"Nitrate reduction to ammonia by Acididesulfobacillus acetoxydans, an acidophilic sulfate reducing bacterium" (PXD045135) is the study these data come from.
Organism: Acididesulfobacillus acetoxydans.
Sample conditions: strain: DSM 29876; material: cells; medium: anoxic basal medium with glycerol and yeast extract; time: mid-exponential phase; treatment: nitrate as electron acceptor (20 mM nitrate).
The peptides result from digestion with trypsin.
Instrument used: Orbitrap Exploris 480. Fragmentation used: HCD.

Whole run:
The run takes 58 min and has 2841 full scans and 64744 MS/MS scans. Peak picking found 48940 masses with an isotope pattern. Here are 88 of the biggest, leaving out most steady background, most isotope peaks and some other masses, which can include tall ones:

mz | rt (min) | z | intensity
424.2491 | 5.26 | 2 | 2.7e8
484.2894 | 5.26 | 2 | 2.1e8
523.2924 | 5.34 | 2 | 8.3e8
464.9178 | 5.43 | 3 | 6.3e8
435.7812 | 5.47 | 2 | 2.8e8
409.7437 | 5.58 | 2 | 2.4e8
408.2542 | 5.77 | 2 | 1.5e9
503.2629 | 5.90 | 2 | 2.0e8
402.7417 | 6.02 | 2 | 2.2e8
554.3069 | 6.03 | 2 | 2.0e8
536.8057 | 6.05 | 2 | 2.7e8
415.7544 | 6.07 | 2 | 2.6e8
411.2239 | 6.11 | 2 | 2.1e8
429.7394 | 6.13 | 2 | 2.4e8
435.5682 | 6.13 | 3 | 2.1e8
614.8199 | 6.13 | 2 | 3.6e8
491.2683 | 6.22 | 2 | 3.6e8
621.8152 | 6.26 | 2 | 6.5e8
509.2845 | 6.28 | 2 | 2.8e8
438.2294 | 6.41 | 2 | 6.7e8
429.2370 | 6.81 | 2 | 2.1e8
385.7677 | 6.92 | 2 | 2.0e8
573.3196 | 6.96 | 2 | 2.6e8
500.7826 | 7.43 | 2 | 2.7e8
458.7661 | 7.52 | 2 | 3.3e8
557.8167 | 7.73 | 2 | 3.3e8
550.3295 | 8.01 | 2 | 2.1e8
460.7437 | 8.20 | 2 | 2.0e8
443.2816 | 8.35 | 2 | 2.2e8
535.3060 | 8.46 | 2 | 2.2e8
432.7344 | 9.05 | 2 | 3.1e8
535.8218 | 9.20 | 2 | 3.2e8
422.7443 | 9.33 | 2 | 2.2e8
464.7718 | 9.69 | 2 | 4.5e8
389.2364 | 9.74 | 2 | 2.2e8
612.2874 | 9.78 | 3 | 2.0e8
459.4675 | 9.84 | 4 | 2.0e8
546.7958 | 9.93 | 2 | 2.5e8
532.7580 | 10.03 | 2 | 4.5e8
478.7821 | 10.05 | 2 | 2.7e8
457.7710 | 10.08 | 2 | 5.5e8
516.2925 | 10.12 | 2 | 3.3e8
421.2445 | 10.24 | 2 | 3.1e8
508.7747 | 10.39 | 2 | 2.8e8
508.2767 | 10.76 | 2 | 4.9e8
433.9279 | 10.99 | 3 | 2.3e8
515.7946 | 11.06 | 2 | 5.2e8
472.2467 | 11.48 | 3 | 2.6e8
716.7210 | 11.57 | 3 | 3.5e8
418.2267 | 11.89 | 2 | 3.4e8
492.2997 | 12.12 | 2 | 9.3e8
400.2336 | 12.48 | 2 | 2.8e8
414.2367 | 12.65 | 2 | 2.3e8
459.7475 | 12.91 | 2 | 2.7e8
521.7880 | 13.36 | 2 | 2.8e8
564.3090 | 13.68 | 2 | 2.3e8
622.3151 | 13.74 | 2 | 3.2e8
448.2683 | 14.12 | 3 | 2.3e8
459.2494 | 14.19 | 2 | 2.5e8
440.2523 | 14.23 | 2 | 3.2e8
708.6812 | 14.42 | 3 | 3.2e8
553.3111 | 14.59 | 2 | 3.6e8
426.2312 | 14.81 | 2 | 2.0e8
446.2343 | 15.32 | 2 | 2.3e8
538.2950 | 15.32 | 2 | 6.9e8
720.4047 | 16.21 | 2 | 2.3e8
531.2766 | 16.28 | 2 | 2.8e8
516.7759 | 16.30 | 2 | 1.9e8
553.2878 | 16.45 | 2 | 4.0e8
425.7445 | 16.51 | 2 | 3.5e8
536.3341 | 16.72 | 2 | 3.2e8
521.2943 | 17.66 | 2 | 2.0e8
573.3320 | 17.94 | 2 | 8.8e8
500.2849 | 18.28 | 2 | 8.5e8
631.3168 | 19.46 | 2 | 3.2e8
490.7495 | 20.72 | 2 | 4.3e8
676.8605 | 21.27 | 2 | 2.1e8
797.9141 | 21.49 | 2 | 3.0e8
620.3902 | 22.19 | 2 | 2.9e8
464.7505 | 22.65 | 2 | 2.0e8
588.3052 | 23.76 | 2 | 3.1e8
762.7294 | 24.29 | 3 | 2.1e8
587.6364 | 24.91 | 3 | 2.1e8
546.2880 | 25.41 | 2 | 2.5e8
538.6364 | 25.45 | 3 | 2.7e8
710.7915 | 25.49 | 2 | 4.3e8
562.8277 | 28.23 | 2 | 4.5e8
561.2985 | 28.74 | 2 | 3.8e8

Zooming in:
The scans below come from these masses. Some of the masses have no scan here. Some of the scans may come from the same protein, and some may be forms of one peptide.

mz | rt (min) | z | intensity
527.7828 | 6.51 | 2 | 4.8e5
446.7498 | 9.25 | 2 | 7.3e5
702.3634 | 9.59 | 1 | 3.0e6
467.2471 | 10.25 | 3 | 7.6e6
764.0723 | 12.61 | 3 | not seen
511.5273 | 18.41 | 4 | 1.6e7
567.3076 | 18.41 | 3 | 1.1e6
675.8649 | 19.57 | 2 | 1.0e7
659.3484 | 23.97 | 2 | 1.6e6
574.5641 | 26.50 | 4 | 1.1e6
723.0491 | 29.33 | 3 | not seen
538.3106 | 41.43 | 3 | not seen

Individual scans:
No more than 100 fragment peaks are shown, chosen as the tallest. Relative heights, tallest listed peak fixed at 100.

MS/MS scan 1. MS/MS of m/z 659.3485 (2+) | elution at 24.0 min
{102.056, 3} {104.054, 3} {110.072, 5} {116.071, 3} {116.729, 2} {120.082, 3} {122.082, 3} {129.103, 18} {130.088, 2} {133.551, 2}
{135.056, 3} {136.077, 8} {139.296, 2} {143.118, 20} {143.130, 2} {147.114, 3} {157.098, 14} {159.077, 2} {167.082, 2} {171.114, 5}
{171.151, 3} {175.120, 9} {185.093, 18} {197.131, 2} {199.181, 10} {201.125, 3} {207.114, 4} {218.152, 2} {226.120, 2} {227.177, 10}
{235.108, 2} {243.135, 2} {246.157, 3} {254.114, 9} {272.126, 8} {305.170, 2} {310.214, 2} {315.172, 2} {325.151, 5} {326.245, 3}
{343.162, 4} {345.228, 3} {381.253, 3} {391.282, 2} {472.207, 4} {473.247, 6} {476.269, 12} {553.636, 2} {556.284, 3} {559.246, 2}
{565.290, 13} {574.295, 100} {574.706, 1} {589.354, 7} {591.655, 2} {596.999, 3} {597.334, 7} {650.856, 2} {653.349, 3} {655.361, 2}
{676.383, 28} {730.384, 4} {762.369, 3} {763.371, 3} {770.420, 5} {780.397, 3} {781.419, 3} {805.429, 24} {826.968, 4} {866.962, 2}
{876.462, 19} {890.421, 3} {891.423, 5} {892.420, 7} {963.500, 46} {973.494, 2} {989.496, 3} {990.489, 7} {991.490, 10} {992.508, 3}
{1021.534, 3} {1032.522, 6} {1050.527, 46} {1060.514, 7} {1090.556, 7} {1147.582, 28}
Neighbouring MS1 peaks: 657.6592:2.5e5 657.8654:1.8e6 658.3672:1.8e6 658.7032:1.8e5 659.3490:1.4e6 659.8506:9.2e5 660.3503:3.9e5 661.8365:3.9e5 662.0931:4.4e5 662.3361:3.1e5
Interpreted peaks:
| m/z | ion |
|---|---|
| 175.120 | y1 |
| 246.157 | y2 |
| 345.228 | y3 |
| 476.269 | y4 |
| 589.354 | y5 |
| 676.383 | y6 |
| 805.429 | y7 |
| 876.462 | y8 |
| 963.500 | y9 |
| 1050.527 | y10 |
| 1147.582 | y11 |
| 574.295 | y11^2 |
| 171.114 | b2 |
| 473.247 | y9-H2O^2 |
| 1032.522 | y10-H2O |
| 565.290 | y11-H2O^2 |
| 143.118 | a2 |
| 157.098 | internal PS-CO |
| 159.077 | internal SA |
| 167.082 | internal PS-H2O |
| 185.093 | internal PS |
| 201.125 | internal SI |
| 254.114 | internal PSS-H2O |
| 272.126 | internal PSS |
| 343.162 | internal PSSA |
| 472.207 | internal PSSAE |
| 102.056 | immonium E |
| 104.054 | immonium M |
Peptide matches:
1. GIPSSAESIMVAR	very high
Source protein: Dihydroorotase (pyrC, A0A8S0W549)

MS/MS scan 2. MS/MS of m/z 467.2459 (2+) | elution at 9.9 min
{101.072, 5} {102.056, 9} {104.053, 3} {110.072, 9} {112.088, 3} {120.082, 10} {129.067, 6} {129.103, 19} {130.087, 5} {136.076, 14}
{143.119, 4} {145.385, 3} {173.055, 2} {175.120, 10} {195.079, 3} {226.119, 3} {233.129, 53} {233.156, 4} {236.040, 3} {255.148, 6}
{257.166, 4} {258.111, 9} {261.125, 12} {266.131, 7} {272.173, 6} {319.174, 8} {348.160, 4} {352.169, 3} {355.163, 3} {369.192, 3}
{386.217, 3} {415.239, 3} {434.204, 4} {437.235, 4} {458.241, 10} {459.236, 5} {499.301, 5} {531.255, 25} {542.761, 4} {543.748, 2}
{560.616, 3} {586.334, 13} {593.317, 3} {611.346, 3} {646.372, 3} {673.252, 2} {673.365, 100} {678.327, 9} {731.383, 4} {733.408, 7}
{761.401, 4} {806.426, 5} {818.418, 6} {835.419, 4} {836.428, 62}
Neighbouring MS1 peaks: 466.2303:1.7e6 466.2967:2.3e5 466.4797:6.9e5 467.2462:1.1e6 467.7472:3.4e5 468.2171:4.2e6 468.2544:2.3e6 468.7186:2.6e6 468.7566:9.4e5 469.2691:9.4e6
Interpreted peaks:
| m/z | ion |
|---|---|
| 175.120 | y1 |
| 272.173 | y2 |
| 386.217 | y3 |
| 499.301 | y4 |
| 586.334 | y5 |
| 673.365 | y6 |
| 836.428 | y7 |
| 261.125 | b2 |
| 348.160 | b3 |
| 255.148 | y2-NH3 |
| 369.192 | y3-NH3 |
| 818.418 | y7-H2O |
| 233.129 | a2 |
| 458.241 | precursor-H2O^2 |
| 112.088 | immonium R-NH3 |
| 136.076 | immonium Y |
Peptide matches:
1. PYSSLNPR	very high
Source protein: ABC transporter (DEACI_2835, A0A8S0WGT0)

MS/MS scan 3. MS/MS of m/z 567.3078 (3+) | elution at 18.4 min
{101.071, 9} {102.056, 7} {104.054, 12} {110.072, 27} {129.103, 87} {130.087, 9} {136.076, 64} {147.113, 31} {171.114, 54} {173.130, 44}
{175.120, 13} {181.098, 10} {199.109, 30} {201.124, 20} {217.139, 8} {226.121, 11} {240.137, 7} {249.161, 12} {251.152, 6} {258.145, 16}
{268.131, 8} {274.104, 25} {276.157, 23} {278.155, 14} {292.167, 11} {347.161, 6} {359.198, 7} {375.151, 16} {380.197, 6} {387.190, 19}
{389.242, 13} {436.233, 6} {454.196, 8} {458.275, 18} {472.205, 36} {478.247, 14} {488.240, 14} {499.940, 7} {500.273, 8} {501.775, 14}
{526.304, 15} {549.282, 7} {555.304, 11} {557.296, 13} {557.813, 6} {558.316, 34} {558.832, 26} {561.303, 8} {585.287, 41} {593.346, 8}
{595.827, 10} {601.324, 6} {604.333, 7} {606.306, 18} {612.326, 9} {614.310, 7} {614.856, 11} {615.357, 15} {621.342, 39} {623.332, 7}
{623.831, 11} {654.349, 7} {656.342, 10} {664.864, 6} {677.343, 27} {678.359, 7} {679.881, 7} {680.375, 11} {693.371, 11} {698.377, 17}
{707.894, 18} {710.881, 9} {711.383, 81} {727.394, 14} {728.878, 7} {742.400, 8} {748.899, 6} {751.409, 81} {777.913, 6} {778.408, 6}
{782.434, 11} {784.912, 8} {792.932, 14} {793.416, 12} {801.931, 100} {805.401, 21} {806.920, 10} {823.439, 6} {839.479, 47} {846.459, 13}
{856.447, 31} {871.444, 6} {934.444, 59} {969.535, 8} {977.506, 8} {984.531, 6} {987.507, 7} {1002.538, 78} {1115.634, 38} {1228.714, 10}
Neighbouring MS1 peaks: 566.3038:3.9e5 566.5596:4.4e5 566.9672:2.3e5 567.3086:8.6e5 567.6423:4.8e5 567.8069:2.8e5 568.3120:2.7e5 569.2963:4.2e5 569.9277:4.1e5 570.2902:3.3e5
Interpreted peaks:
| m/z | ion |
|---|---|
| 147.113 | y1 |
| 276.157 | y2 |
| 389.242 | y3 |
| 526.304 | y4 |
| 711.383 | y6 |
| 839.479 | y7 |
| 1002.538 | y8 |
| 501.775 | y8^2 |
| 1115.634 | y9 |
| 558.316 | y9^2 |
| 1228.714 | y10 |
| 614.856 | y10^2 |
| 707.894 | y12^2 |
| 751.409 | y13^2 |
| 801.931 | y14^2 |
| 199.109 | b2 |
| 472.205 | b5 |
| 585.287 | b6 |
| 698.377 | b7 |
| 656.342 | b12^2 |
| 129.103 | y1-H2O |
| 130.087 | y1-NH3 |
| 693.371 | y6-H2O |
| 984.531 | y8-H2O |
| 742.400 | y13-H2O^2 |
| 792.932 | y14-H2O^2 |
| 793.416 | y14-NH3^2 |
| 181.098 | b2-H2O |
| 268.131 | b3-H2O |
| 454.196 | b5-H2O |
| 171.114 | a2 |
| 258.145 | a3 |
| 557.296 | a6 |
| 561.303 | precursor-H2O^3 |
| 251.152 | internal HL |
| 274.104 | internal SGE |
| 292.167 | internal YK |
| 375.151 | internal TSGE |
| 380.197 | internal HLE |
| 387.190 | internal SGEI |
| 436.233 | internal GQHL |
| 101.071 | immonium Q |
| 102.056 | immonium E |
| 110.072 | immonium H |
| 136.076 | immonium Y |
| 615.357 | y10^2 M+1 |
Peptide matches:
1. PTSGEIIYKGQHLEK	very high
Source protein: ABC transporter (DEACI_2835, A0A8S0WGT0)

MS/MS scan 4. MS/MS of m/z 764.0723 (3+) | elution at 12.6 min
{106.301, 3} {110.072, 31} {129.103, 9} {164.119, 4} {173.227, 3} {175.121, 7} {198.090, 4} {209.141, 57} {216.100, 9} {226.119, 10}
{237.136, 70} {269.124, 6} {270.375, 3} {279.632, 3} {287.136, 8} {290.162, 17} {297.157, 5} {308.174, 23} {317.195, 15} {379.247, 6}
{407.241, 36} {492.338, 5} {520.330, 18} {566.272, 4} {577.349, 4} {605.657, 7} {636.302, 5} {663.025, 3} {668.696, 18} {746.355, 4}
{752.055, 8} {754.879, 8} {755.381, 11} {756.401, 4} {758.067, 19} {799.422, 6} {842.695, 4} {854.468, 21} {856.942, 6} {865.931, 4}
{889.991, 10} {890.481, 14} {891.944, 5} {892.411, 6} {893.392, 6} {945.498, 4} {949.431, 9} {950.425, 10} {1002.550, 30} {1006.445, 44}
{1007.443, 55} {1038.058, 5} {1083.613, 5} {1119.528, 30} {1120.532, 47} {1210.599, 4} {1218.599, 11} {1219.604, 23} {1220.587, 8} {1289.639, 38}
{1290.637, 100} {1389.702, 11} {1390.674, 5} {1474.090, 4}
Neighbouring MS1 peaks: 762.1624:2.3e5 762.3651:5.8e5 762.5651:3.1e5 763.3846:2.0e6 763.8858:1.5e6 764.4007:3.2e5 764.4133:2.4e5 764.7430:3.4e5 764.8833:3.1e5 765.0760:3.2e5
Interpreted peaks:
| m/z | ion |
|---|---|
| 756.401 | y13^2 |
| 854.468 | y15^2 |
| 889.991 | y16^2 |
| 1002.550 | y18^2 |
| 668.696 | y18^3 |
| 1038.058 | y19^2 |
| 216.100 | b2 |
| 287.136 | b3 |
| 1389.702 | b13 |
| 129.103 | y1-H2O |
| 407.241 | y7-NH3^2 |
| 945.498 | y17-NH3^2 |
| 198.090 | b2-H2O |
| 269.124 | b3-H2O |
| 566.272 | b6-NH3 |
| 636.302 | b12-NH3^2 |
| 758.067 | precursor-H2O^3 |
| 297.157 | internal APQ |
| 110.072 | immonium H |
Peptide matches:
1. QSAPQAPVEKHDTAAWANIKK	high
Source protein: DUF3787 domain-containing protein (DEACI_1097, A0A8S0WMB6)
Probably mixed in: HVAVIGGGNSAMDAAR (2+), giving y1 175.121, b2 237.136, b3 308.174, y3 317.195, b5 520.330, b6 577.349, y11 1006.445, y12 1119.528, y13 1218.599, y14 1289.639

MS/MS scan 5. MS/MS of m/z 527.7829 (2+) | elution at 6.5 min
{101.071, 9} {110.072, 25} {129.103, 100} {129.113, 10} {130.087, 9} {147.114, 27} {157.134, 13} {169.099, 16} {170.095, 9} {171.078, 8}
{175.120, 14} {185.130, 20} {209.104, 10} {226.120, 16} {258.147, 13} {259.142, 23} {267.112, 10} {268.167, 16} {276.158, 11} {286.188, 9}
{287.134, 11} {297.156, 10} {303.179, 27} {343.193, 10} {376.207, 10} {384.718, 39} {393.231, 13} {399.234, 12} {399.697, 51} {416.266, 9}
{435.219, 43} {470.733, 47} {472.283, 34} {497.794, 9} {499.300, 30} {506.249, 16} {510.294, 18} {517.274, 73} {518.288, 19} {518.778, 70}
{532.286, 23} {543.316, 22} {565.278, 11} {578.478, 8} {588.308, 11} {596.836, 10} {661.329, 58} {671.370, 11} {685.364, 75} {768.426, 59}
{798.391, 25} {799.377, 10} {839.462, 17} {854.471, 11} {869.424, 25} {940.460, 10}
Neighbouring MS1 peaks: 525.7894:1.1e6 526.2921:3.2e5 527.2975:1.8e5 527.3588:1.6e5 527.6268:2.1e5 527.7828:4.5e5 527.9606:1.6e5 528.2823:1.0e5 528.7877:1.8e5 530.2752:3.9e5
Interpreted peaks:
| m/z | ion |
|---|---|
| 147.114 | y1 |
| 276.158 | y2 |
| 472.283 | y4 |
| 543.316 | y5 |
| 671.370 | y6 |
| 768.426 | y7 |
| 384.718 | y7^2 |
| 839.462 | y8 |
| 287.134 | b3 |
| 129.103 | y1-H2O |
| 130.087 | y1-NH3 |
| 258.147 | y2-H2O |
| 376.207 | y7-NH3^2 |
| 565.278 | b6-H2O |
| 101.071 | a1 |
| 259.142 | a3 |
| 518.778 | precursor-H2O^2 |
| 268.167 | internal APV |
| 297.156 | internal APQ |
Peptide matches:
1. QSAPQAPVEK	very high
Source protein: DUF3787 domain-containing protein (DEACI_1097, A0A8S0WMB6)

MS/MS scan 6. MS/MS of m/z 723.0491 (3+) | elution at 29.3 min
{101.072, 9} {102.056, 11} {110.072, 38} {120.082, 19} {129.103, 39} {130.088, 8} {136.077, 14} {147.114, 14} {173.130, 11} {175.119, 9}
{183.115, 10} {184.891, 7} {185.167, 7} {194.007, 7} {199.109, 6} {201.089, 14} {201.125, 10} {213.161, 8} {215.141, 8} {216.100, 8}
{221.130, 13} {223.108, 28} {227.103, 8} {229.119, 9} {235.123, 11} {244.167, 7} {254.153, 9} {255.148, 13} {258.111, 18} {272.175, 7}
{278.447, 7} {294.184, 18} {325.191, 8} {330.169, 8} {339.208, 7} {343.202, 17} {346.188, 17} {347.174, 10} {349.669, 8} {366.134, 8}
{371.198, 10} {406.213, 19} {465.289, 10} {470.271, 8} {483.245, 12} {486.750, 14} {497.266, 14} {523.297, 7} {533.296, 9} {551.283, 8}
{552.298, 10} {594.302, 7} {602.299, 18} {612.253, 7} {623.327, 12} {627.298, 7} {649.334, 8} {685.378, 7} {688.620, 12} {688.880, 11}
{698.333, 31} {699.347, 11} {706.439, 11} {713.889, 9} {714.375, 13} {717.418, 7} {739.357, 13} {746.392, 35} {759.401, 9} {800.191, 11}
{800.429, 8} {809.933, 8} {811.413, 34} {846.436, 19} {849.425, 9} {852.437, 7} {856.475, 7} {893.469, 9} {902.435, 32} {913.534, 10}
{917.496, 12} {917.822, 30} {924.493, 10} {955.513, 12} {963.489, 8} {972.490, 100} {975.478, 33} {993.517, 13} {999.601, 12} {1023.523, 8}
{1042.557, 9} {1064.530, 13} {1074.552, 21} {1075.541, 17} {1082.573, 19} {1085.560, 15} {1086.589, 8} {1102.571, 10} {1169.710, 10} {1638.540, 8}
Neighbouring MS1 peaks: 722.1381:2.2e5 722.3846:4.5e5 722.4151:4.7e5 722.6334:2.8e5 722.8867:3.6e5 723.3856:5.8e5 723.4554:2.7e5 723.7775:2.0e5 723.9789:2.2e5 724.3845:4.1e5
Interpreted peaks:
| m/z | ion |
|---|---|
| 147.114 | y1 |
| 649.334 | y6 |
| 746.392 | y7 |
| 972.490 | y9 |
| 486.750 | y9^2 |
| 1085.560 | y10 |
| 235.123 | b2 |
| 627.298 | b5 |
| 698.333 | b6 |
| 349.669 | b6^2 |
| 811.413 | b7 |
| 406.213 | b7^2 |
| 924.493 | b8 |
| 1082.573 | b10 |
| 129.103 | y1-H2O |
| 130.088 | y1-NH3 |
| 993.517 | b9-H2O |
| 497.266 | b9-H2O^2 |
| 325.191 | internal PQV |
| 551.283 | internal PEPQV |
| 101.072 | immonium Q |
| 102.056 | immonium E |
| 110.072 | immonium H |
| 136.077 | immonium Y |
Peptide matches:
1. HPYTQALLSAIPEPQVSGMK	very high
Source protein: ABC transporter (DEACI_2835, A0A8S0WGT0)

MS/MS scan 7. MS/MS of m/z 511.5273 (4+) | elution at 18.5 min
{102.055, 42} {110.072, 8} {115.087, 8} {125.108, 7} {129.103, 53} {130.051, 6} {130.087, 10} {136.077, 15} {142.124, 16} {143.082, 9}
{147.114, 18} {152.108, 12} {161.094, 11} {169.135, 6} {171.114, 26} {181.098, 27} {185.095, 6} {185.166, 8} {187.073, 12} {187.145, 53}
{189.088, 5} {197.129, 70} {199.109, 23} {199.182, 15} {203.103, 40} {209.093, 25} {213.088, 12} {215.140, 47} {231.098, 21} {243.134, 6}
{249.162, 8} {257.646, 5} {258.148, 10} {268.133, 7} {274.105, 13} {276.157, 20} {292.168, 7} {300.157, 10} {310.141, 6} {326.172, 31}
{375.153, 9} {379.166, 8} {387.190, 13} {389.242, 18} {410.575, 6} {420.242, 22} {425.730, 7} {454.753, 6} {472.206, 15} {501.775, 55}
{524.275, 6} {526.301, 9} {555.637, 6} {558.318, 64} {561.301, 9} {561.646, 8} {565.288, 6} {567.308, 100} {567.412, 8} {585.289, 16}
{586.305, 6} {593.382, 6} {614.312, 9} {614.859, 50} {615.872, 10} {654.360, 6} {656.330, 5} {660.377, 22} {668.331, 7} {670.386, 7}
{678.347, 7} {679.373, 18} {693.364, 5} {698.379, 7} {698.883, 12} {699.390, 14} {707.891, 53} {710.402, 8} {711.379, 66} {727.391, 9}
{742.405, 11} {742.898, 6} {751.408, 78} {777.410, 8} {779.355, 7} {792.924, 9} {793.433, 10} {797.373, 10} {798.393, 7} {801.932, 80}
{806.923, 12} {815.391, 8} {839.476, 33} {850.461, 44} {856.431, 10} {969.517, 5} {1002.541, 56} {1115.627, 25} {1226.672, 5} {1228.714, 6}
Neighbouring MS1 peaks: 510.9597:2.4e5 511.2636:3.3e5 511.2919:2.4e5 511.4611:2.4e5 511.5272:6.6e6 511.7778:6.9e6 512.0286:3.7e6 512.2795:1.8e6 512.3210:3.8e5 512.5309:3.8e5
Against scan 3, the neutral mass is about 343.18 Da heavier. The two peak together, so the shorter may have broken off the longer in the ion source. Recurring here: scan 3's y8^2, y9, y9^2, y10, y10^2, y12^2, y13^2 and y14^2.
Interpreted peaks:
| m/z | ion |
|---|---|
| 147.114 | y1 |
| 276.157 | y2 |
| 389.242 | y3 |
| 526.301 | y4 |
| 654.360 | y5 |
| 711.379 | y6 |
| 839.476 | y7 |
| 420.242 | y7^2 |
| 1002.541 | y8 |
| 501.775 | y8^2 |
| 1115.627 | y9 |
| 558.318 | y9^2 |
| 1228.714 | y10 |
| 614.859 | y10^2 |
| 707.891 | y12^2 |
| 751.408 | y13^2 |
| 801.932 | y14^2 |
| 850.461 | y15^2 |
| 567.308 | y15^3 |
| 425.730 | y15^4 |
| 215.140 | b2 |
| 129.103 | y1-H2O |
| 130.087 | y1-NH3 |
| 258.148 | y2-H2O |
| 698.883 | y12-H2O^2 |
| 742.405 | y13-H2O^2 |
| 742.898 | y13-NH3^2 |
| 792.924 | y14-H2O^2 |
| 197.129 | b2-H2O |
| 326.172 | b3-H2O |
| 524.275 | b5-H2O |
| 668.331 | b7-H2O |
| 797.373 | b8-H2O |
| 187.145 | a2 |
| 161.094 | internal TS-CO |
| 171.114 | internal PT-CO |
| 181.098 | internal PT-H2O |
| 187.073 | internal GE |
| 189.088 | internal TS |
| 199.109 | internal PT |
| 203.103 | internal TE-CO |
| 213.088 | internal TE-H2O |
| 231.098 | internal TE |
| 243.134 | internal EI |
| 274.105 | internal SGE |
| 292.168 | internal YK |
| 300.157 | internal GEI |
| 375.153 | internal TSGE |
| 387.190 | internal SGEI |
| 472.206 | internal PTSGE |
| 585.289 | internal PTSGEI |
| 102.055 | immonium E |
| 110.072 | immonium H |
| 136.077 | immonium Y |
| 699.390 | y12-H2O^2 M+1 |
Peptide matches:
1. LTEPTSGEIIYKGQHLEK	very high
Source protein: ABC transporter (DEACI_2835, A0A8S0WGT0)

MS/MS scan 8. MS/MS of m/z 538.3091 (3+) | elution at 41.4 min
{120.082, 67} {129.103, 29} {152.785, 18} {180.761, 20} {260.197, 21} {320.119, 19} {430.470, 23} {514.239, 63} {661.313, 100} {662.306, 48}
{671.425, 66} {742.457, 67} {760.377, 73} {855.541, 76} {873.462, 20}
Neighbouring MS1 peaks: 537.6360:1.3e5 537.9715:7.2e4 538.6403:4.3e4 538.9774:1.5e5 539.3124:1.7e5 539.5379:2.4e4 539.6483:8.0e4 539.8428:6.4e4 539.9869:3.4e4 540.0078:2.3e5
Interpreted peaks: -
Peptide matches: unknown
Part of the spectrum fits: RGDGQFVLAGNIIVR (3+), giving b5 514.239, y6 671.425, y7 742.457, b7 760.377, y8 855.541, b8 873.462

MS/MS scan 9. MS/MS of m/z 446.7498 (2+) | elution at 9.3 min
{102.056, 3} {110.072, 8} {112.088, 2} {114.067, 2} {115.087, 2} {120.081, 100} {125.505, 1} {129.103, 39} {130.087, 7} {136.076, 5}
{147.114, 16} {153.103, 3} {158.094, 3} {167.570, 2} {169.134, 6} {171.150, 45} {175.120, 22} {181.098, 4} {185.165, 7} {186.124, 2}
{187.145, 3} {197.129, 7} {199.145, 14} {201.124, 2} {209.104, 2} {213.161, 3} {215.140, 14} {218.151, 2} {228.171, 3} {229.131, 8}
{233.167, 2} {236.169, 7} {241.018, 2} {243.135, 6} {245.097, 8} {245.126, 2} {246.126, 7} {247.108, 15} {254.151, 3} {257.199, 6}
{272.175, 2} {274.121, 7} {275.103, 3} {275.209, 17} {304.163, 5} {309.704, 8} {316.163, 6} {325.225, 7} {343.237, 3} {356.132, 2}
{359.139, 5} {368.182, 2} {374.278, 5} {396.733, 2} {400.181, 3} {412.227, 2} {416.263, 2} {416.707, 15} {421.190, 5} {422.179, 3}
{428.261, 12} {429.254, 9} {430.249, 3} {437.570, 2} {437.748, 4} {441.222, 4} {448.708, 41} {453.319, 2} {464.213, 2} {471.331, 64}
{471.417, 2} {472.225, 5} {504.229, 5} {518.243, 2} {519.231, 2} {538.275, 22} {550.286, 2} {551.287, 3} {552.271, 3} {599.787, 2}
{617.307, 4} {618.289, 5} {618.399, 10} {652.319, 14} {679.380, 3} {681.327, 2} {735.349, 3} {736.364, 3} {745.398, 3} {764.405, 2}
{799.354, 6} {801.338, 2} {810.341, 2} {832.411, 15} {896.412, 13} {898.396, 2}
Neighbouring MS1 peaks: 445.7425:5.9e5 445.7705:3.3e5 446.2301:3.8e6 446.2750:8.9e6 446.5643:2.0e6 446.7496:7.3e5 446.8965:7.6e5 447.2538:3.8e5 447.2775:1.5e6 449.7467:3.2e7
Interpreted peaks:
| m/z | ion |
|---|---|
| 147.114 | y1 |
| 275.209 | y2 |
| 374.278 | y3 |
| 471.331 | y4 |
| 236.169 | y4^2 |
| 618.399 | y5 |
| 309.704 | y5^2 |
| 275.103 | b2 |
| 519.231 | b4 |
| 618.289 | b5 |
| 129.103 | y1-H2O |
| 130.087 | y1-NH3 |
| 257.199 | y2-H2O |
| 453.319 | y4-H2O |
| 247.108 | a2 |
| 437.748 | precursor-H2O^2 |
| 325.225 | internal PVK |
| 120.081 | immonium F |
| 136.076 | immonium Y |
Peptide matches:
1. (-17.03)-QYFPVKK	very high
Source protein: ABC transporter (DEACI_2835, A0A8S0WGT0)
Probably mixed in: VVLEPM(+15.99)NPHER (3+), giving y1 175.120, b2 199.145, y2 304.163, y3 441.222, y4 538.275, y5 652.319, y6 799.354, y7 896.412

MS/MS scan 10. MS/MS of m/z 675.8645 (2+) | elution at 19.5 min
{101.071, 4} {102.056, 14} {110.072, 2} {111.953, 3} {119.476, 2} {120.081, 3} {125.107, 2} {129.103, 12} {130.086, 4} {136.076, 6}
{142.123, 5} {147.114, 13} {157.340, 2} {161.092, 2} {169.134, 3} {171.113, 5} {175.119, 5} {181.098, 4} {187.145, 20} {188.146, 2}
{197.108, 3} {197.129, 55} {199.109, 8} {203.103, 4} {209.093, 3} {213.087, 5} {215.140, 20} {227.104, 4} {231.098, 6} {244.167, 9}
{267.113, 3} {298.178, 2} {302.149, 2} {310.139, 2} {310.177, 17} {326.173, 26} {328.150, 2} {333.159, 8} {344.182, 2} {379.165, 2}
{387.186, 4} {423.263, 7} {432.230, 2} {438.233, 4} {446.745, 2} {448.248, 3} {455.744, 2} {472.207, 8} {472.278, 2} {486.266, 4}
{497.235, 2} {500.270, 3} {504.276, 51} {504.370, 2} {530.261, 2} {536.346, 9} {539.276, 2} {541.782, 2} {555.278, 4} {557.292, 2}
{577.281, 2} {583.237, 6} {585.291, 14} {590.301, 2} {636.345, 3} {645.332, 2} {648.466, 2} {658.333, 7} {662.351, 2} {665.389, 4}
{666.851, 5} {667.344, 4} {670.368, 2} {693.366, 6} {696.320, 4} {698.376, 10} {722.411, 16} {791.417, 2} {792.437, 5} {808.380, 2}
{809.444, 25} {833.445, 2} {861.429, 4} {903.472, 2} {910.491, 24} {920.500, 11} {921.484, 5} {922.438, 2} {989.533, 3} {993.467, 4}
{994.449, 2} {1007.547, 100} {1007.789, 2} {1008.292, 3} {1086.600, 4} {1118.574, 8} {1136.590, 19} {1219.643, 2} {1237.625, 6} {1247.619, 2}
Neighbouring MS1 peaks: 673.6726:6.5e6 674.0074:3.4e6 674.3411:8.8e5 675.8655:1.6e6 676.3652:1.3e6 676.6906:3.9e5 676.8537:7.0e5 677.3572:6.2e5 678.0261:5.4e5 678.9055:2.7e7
Compared with scan 7, this peptide measures about 692.37 Da lighter. Recurring here: scan 7's b2 and y1. Shifted by that mass, divided by the ion's charge: scan 7's y8 to 310.177 (y2 here), y9 to 423.263 (y3 here), y10 to 536.346 (y4 here), y14^2 to 455.744 (y8^2 here), y15^2 to 504.276 (y9^2 here).
Interpreted peaks:
| m/z | ion |
|---|---|
| 147.114 | y1 |
| 310.177 | y2 |
| 423.263 | y3 |
| 536.346 | y4 |
| 665.389 | y5 |
| 722.411 | y6 |
| 809.444 | y7 |
| 910.491 | y8 |
| 455.744 | y8^2 |
| 1007.547 | y9 |
| 504.276 | y9^2 |
| 1136.590 | y10 |
| 1237.625 | y11 |
| 215.140 | b2 |
| 344.182 | b3 |
| 129.103 | y1-H2O |
| 130.086 | y1-NH3 |
| 446.745 | y8-H2O^2 |
| 989.533 | y9-H2O |
| 1118.574 | y10-H2O |
| 197.129 | b2-H2O |
| 326.173 | b3-H2O |
| 187.145 | a2 |
| 666.851 | precursor-H2O^2 |
| 667.344 | precursor-NH3^2 |
| 171.113 | internal PT-CO |
| 181.098 | internal PT-H2O |
| 199.109 | internal PT |
| 203.103 | internal TE-CO |
| 209.093 | internal EP-H2O |
| 213.087 | internal TE-H2O |
| 227.104 | internal EP |
| 231.098 | internal TE |
| 310.139 | internal TEP-H2O |
| 328.150 | internal TEP |
| 387.186 | internal SGEI |
| 472.207 | internal PTSGE |
| 585.291 | internal PTSGEI |
| 102.056 | immonium E |
| 136.076 | immonium Y |
| 188.146 | a2 M+1 |
Peptide matches:
1. LTEPTSGEIIYK	very high
Source protein: ABC transporter (DEACI_2835, A0A8S0WGT0)
Probably mixed in: KTAATDGYNAIQVGFGEKR (3+), giving y1 175.119, y5 636.345, y6 693.366, y7 792.437, y8 920.500, b10 993.467

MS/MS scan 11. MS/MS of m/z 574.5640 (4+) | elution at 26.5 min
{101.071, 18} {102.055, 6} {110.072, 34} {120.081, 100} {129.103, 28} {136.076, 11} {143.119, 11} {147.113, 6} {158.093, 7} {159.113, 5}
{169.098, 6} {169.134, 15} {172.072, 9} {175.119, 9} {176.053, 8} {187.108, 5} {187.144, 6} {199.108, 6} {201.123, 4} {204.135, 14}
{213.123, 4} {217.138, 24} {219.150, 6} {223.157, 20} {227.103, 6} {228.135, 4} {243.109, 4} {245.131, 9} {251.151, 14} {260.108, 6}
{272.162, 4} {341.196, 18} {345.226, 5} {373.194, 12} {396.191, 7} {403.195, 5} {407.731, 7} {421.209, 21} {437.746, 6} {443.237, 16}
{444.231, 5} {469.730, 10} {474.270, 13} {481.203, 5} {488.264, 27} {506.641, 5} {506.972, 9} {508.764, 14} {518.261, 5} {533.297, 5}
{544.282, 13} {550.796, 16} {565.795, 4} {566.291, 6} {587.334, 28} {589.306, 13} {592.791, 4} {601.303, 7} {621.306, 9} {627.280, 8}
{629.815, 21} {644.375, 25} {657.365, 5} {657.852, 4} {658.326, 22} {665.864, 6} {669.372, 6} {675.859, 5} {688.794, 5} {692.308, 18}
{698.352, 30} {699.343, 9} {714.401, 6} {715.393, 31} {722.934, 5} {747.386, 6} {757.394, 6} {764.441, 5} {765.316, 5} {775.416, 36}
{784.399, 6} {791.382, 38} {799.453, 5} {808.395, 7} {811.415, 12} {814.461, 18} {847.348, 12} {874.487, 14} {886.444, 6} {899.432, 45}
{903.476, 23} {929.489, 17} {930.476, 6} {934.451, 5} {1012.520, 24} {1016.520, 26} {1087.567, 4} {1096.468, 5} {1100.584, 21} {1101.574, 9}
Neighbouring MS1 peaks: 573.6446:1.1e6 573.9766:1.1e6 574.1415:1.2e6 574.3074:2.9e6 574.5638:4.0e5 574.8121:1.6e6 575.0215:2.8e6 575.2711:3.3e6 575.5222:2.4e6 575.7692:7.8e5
Relative to scan 6, this peptide measures about 128.10 Da heavier. The peaks in common include that scan's b7 and y1. Moved by the same mass, divided by the ion's charge: scan 6's y7 to 874.487 (y8 here), y9 to 1100.584 (y10 here), y9^2 to 550.796 (y10^2 here).
Interpreted peaks:
| m/z | ion |
|---|---|
| 147.113 | y1 |
| 874.487 | y8 |
| 437.746 | y8^2 |
| 1100.584 | y10 |
| 550.796 | y10^2 |
| 799.453 | y15^2 |
| 533.297 | y15^3 |
| 627.280 | b5 |
| 811.415 | b7 |
| 129.103 | y1-H2O |
| 101.071 | immonium Q |
| 102.055 | immonium E |
| 110.072 | immonium H |
| 136.076 | immonium Y |
Peptide matches:
1. HPYTQALLSAIPEPQVSGMKK	high
Source protein: ABC transporter (DEACI_2835, A0A8S0WGT0)
Probably mixed in: LMQMAVELGR (2+), giving y1 175.119, b2 245.131, y3 345.226, b3 373.194, y4 474.270, y6 644.375, y7 775.416, y8 903.476

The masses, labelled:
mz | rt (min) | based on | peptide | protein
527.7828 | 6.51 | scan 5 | QSAPQAPVEK | DUF3787 domain-containing protein (A0A8S0WMB6)
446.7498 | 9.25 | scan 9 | (-17.03)-QYFPVKK | ABC transporter (A0A8S0WGT0)
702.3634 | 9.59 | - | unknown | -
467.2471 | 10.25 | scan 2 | PYSSLNPR | ABC transporter (A0A8S0WGT0)
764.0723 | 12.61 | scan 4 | QSAPQAPVEKHDTAAWANIKK | DUF3787 domain-containing protein (A0A8S0WMB6)
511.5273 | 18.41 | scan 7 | LTEPTSGEIIYKGQHLEK | ABC transporter (A0A8S0WGT0)
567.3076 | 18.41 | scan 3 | PTSGEIIYKGQHLEK | ABC transporter (A0A8S0WGT0)
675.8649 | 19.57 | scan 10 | LTEPTSGEIIYK | ABC transporter (A0A8S0WGT0)
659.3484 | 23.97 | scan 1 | GIPSSAESIMVAR | pyrC
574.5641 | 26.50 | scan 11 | HPYTQALLSAIPEPQVSGMKK | ABC transporter (A0A8S0WGT0)
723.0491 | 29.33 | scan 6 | HPYTQALLSAIPEPQVSGMK | ABC transporter (A0A8S0WGT0)
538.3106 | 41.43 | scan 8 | unknown | -

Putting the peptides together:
- Scans 2, 3, 6, 7, 9, 10 and 11: 7 peptides of ABC transporter (DEACI_2835, A0A8S0WGT0). These scans cover residues 29-35, 81-98, 118-125 and 265-285 of its 339 residues.
- Scans 4 and 5: 2 peptides of DUF3787 domain-containing protein (DEACI_1097, A0A8S0WMB6). These scans cover residues 8-28 of its 55 residues.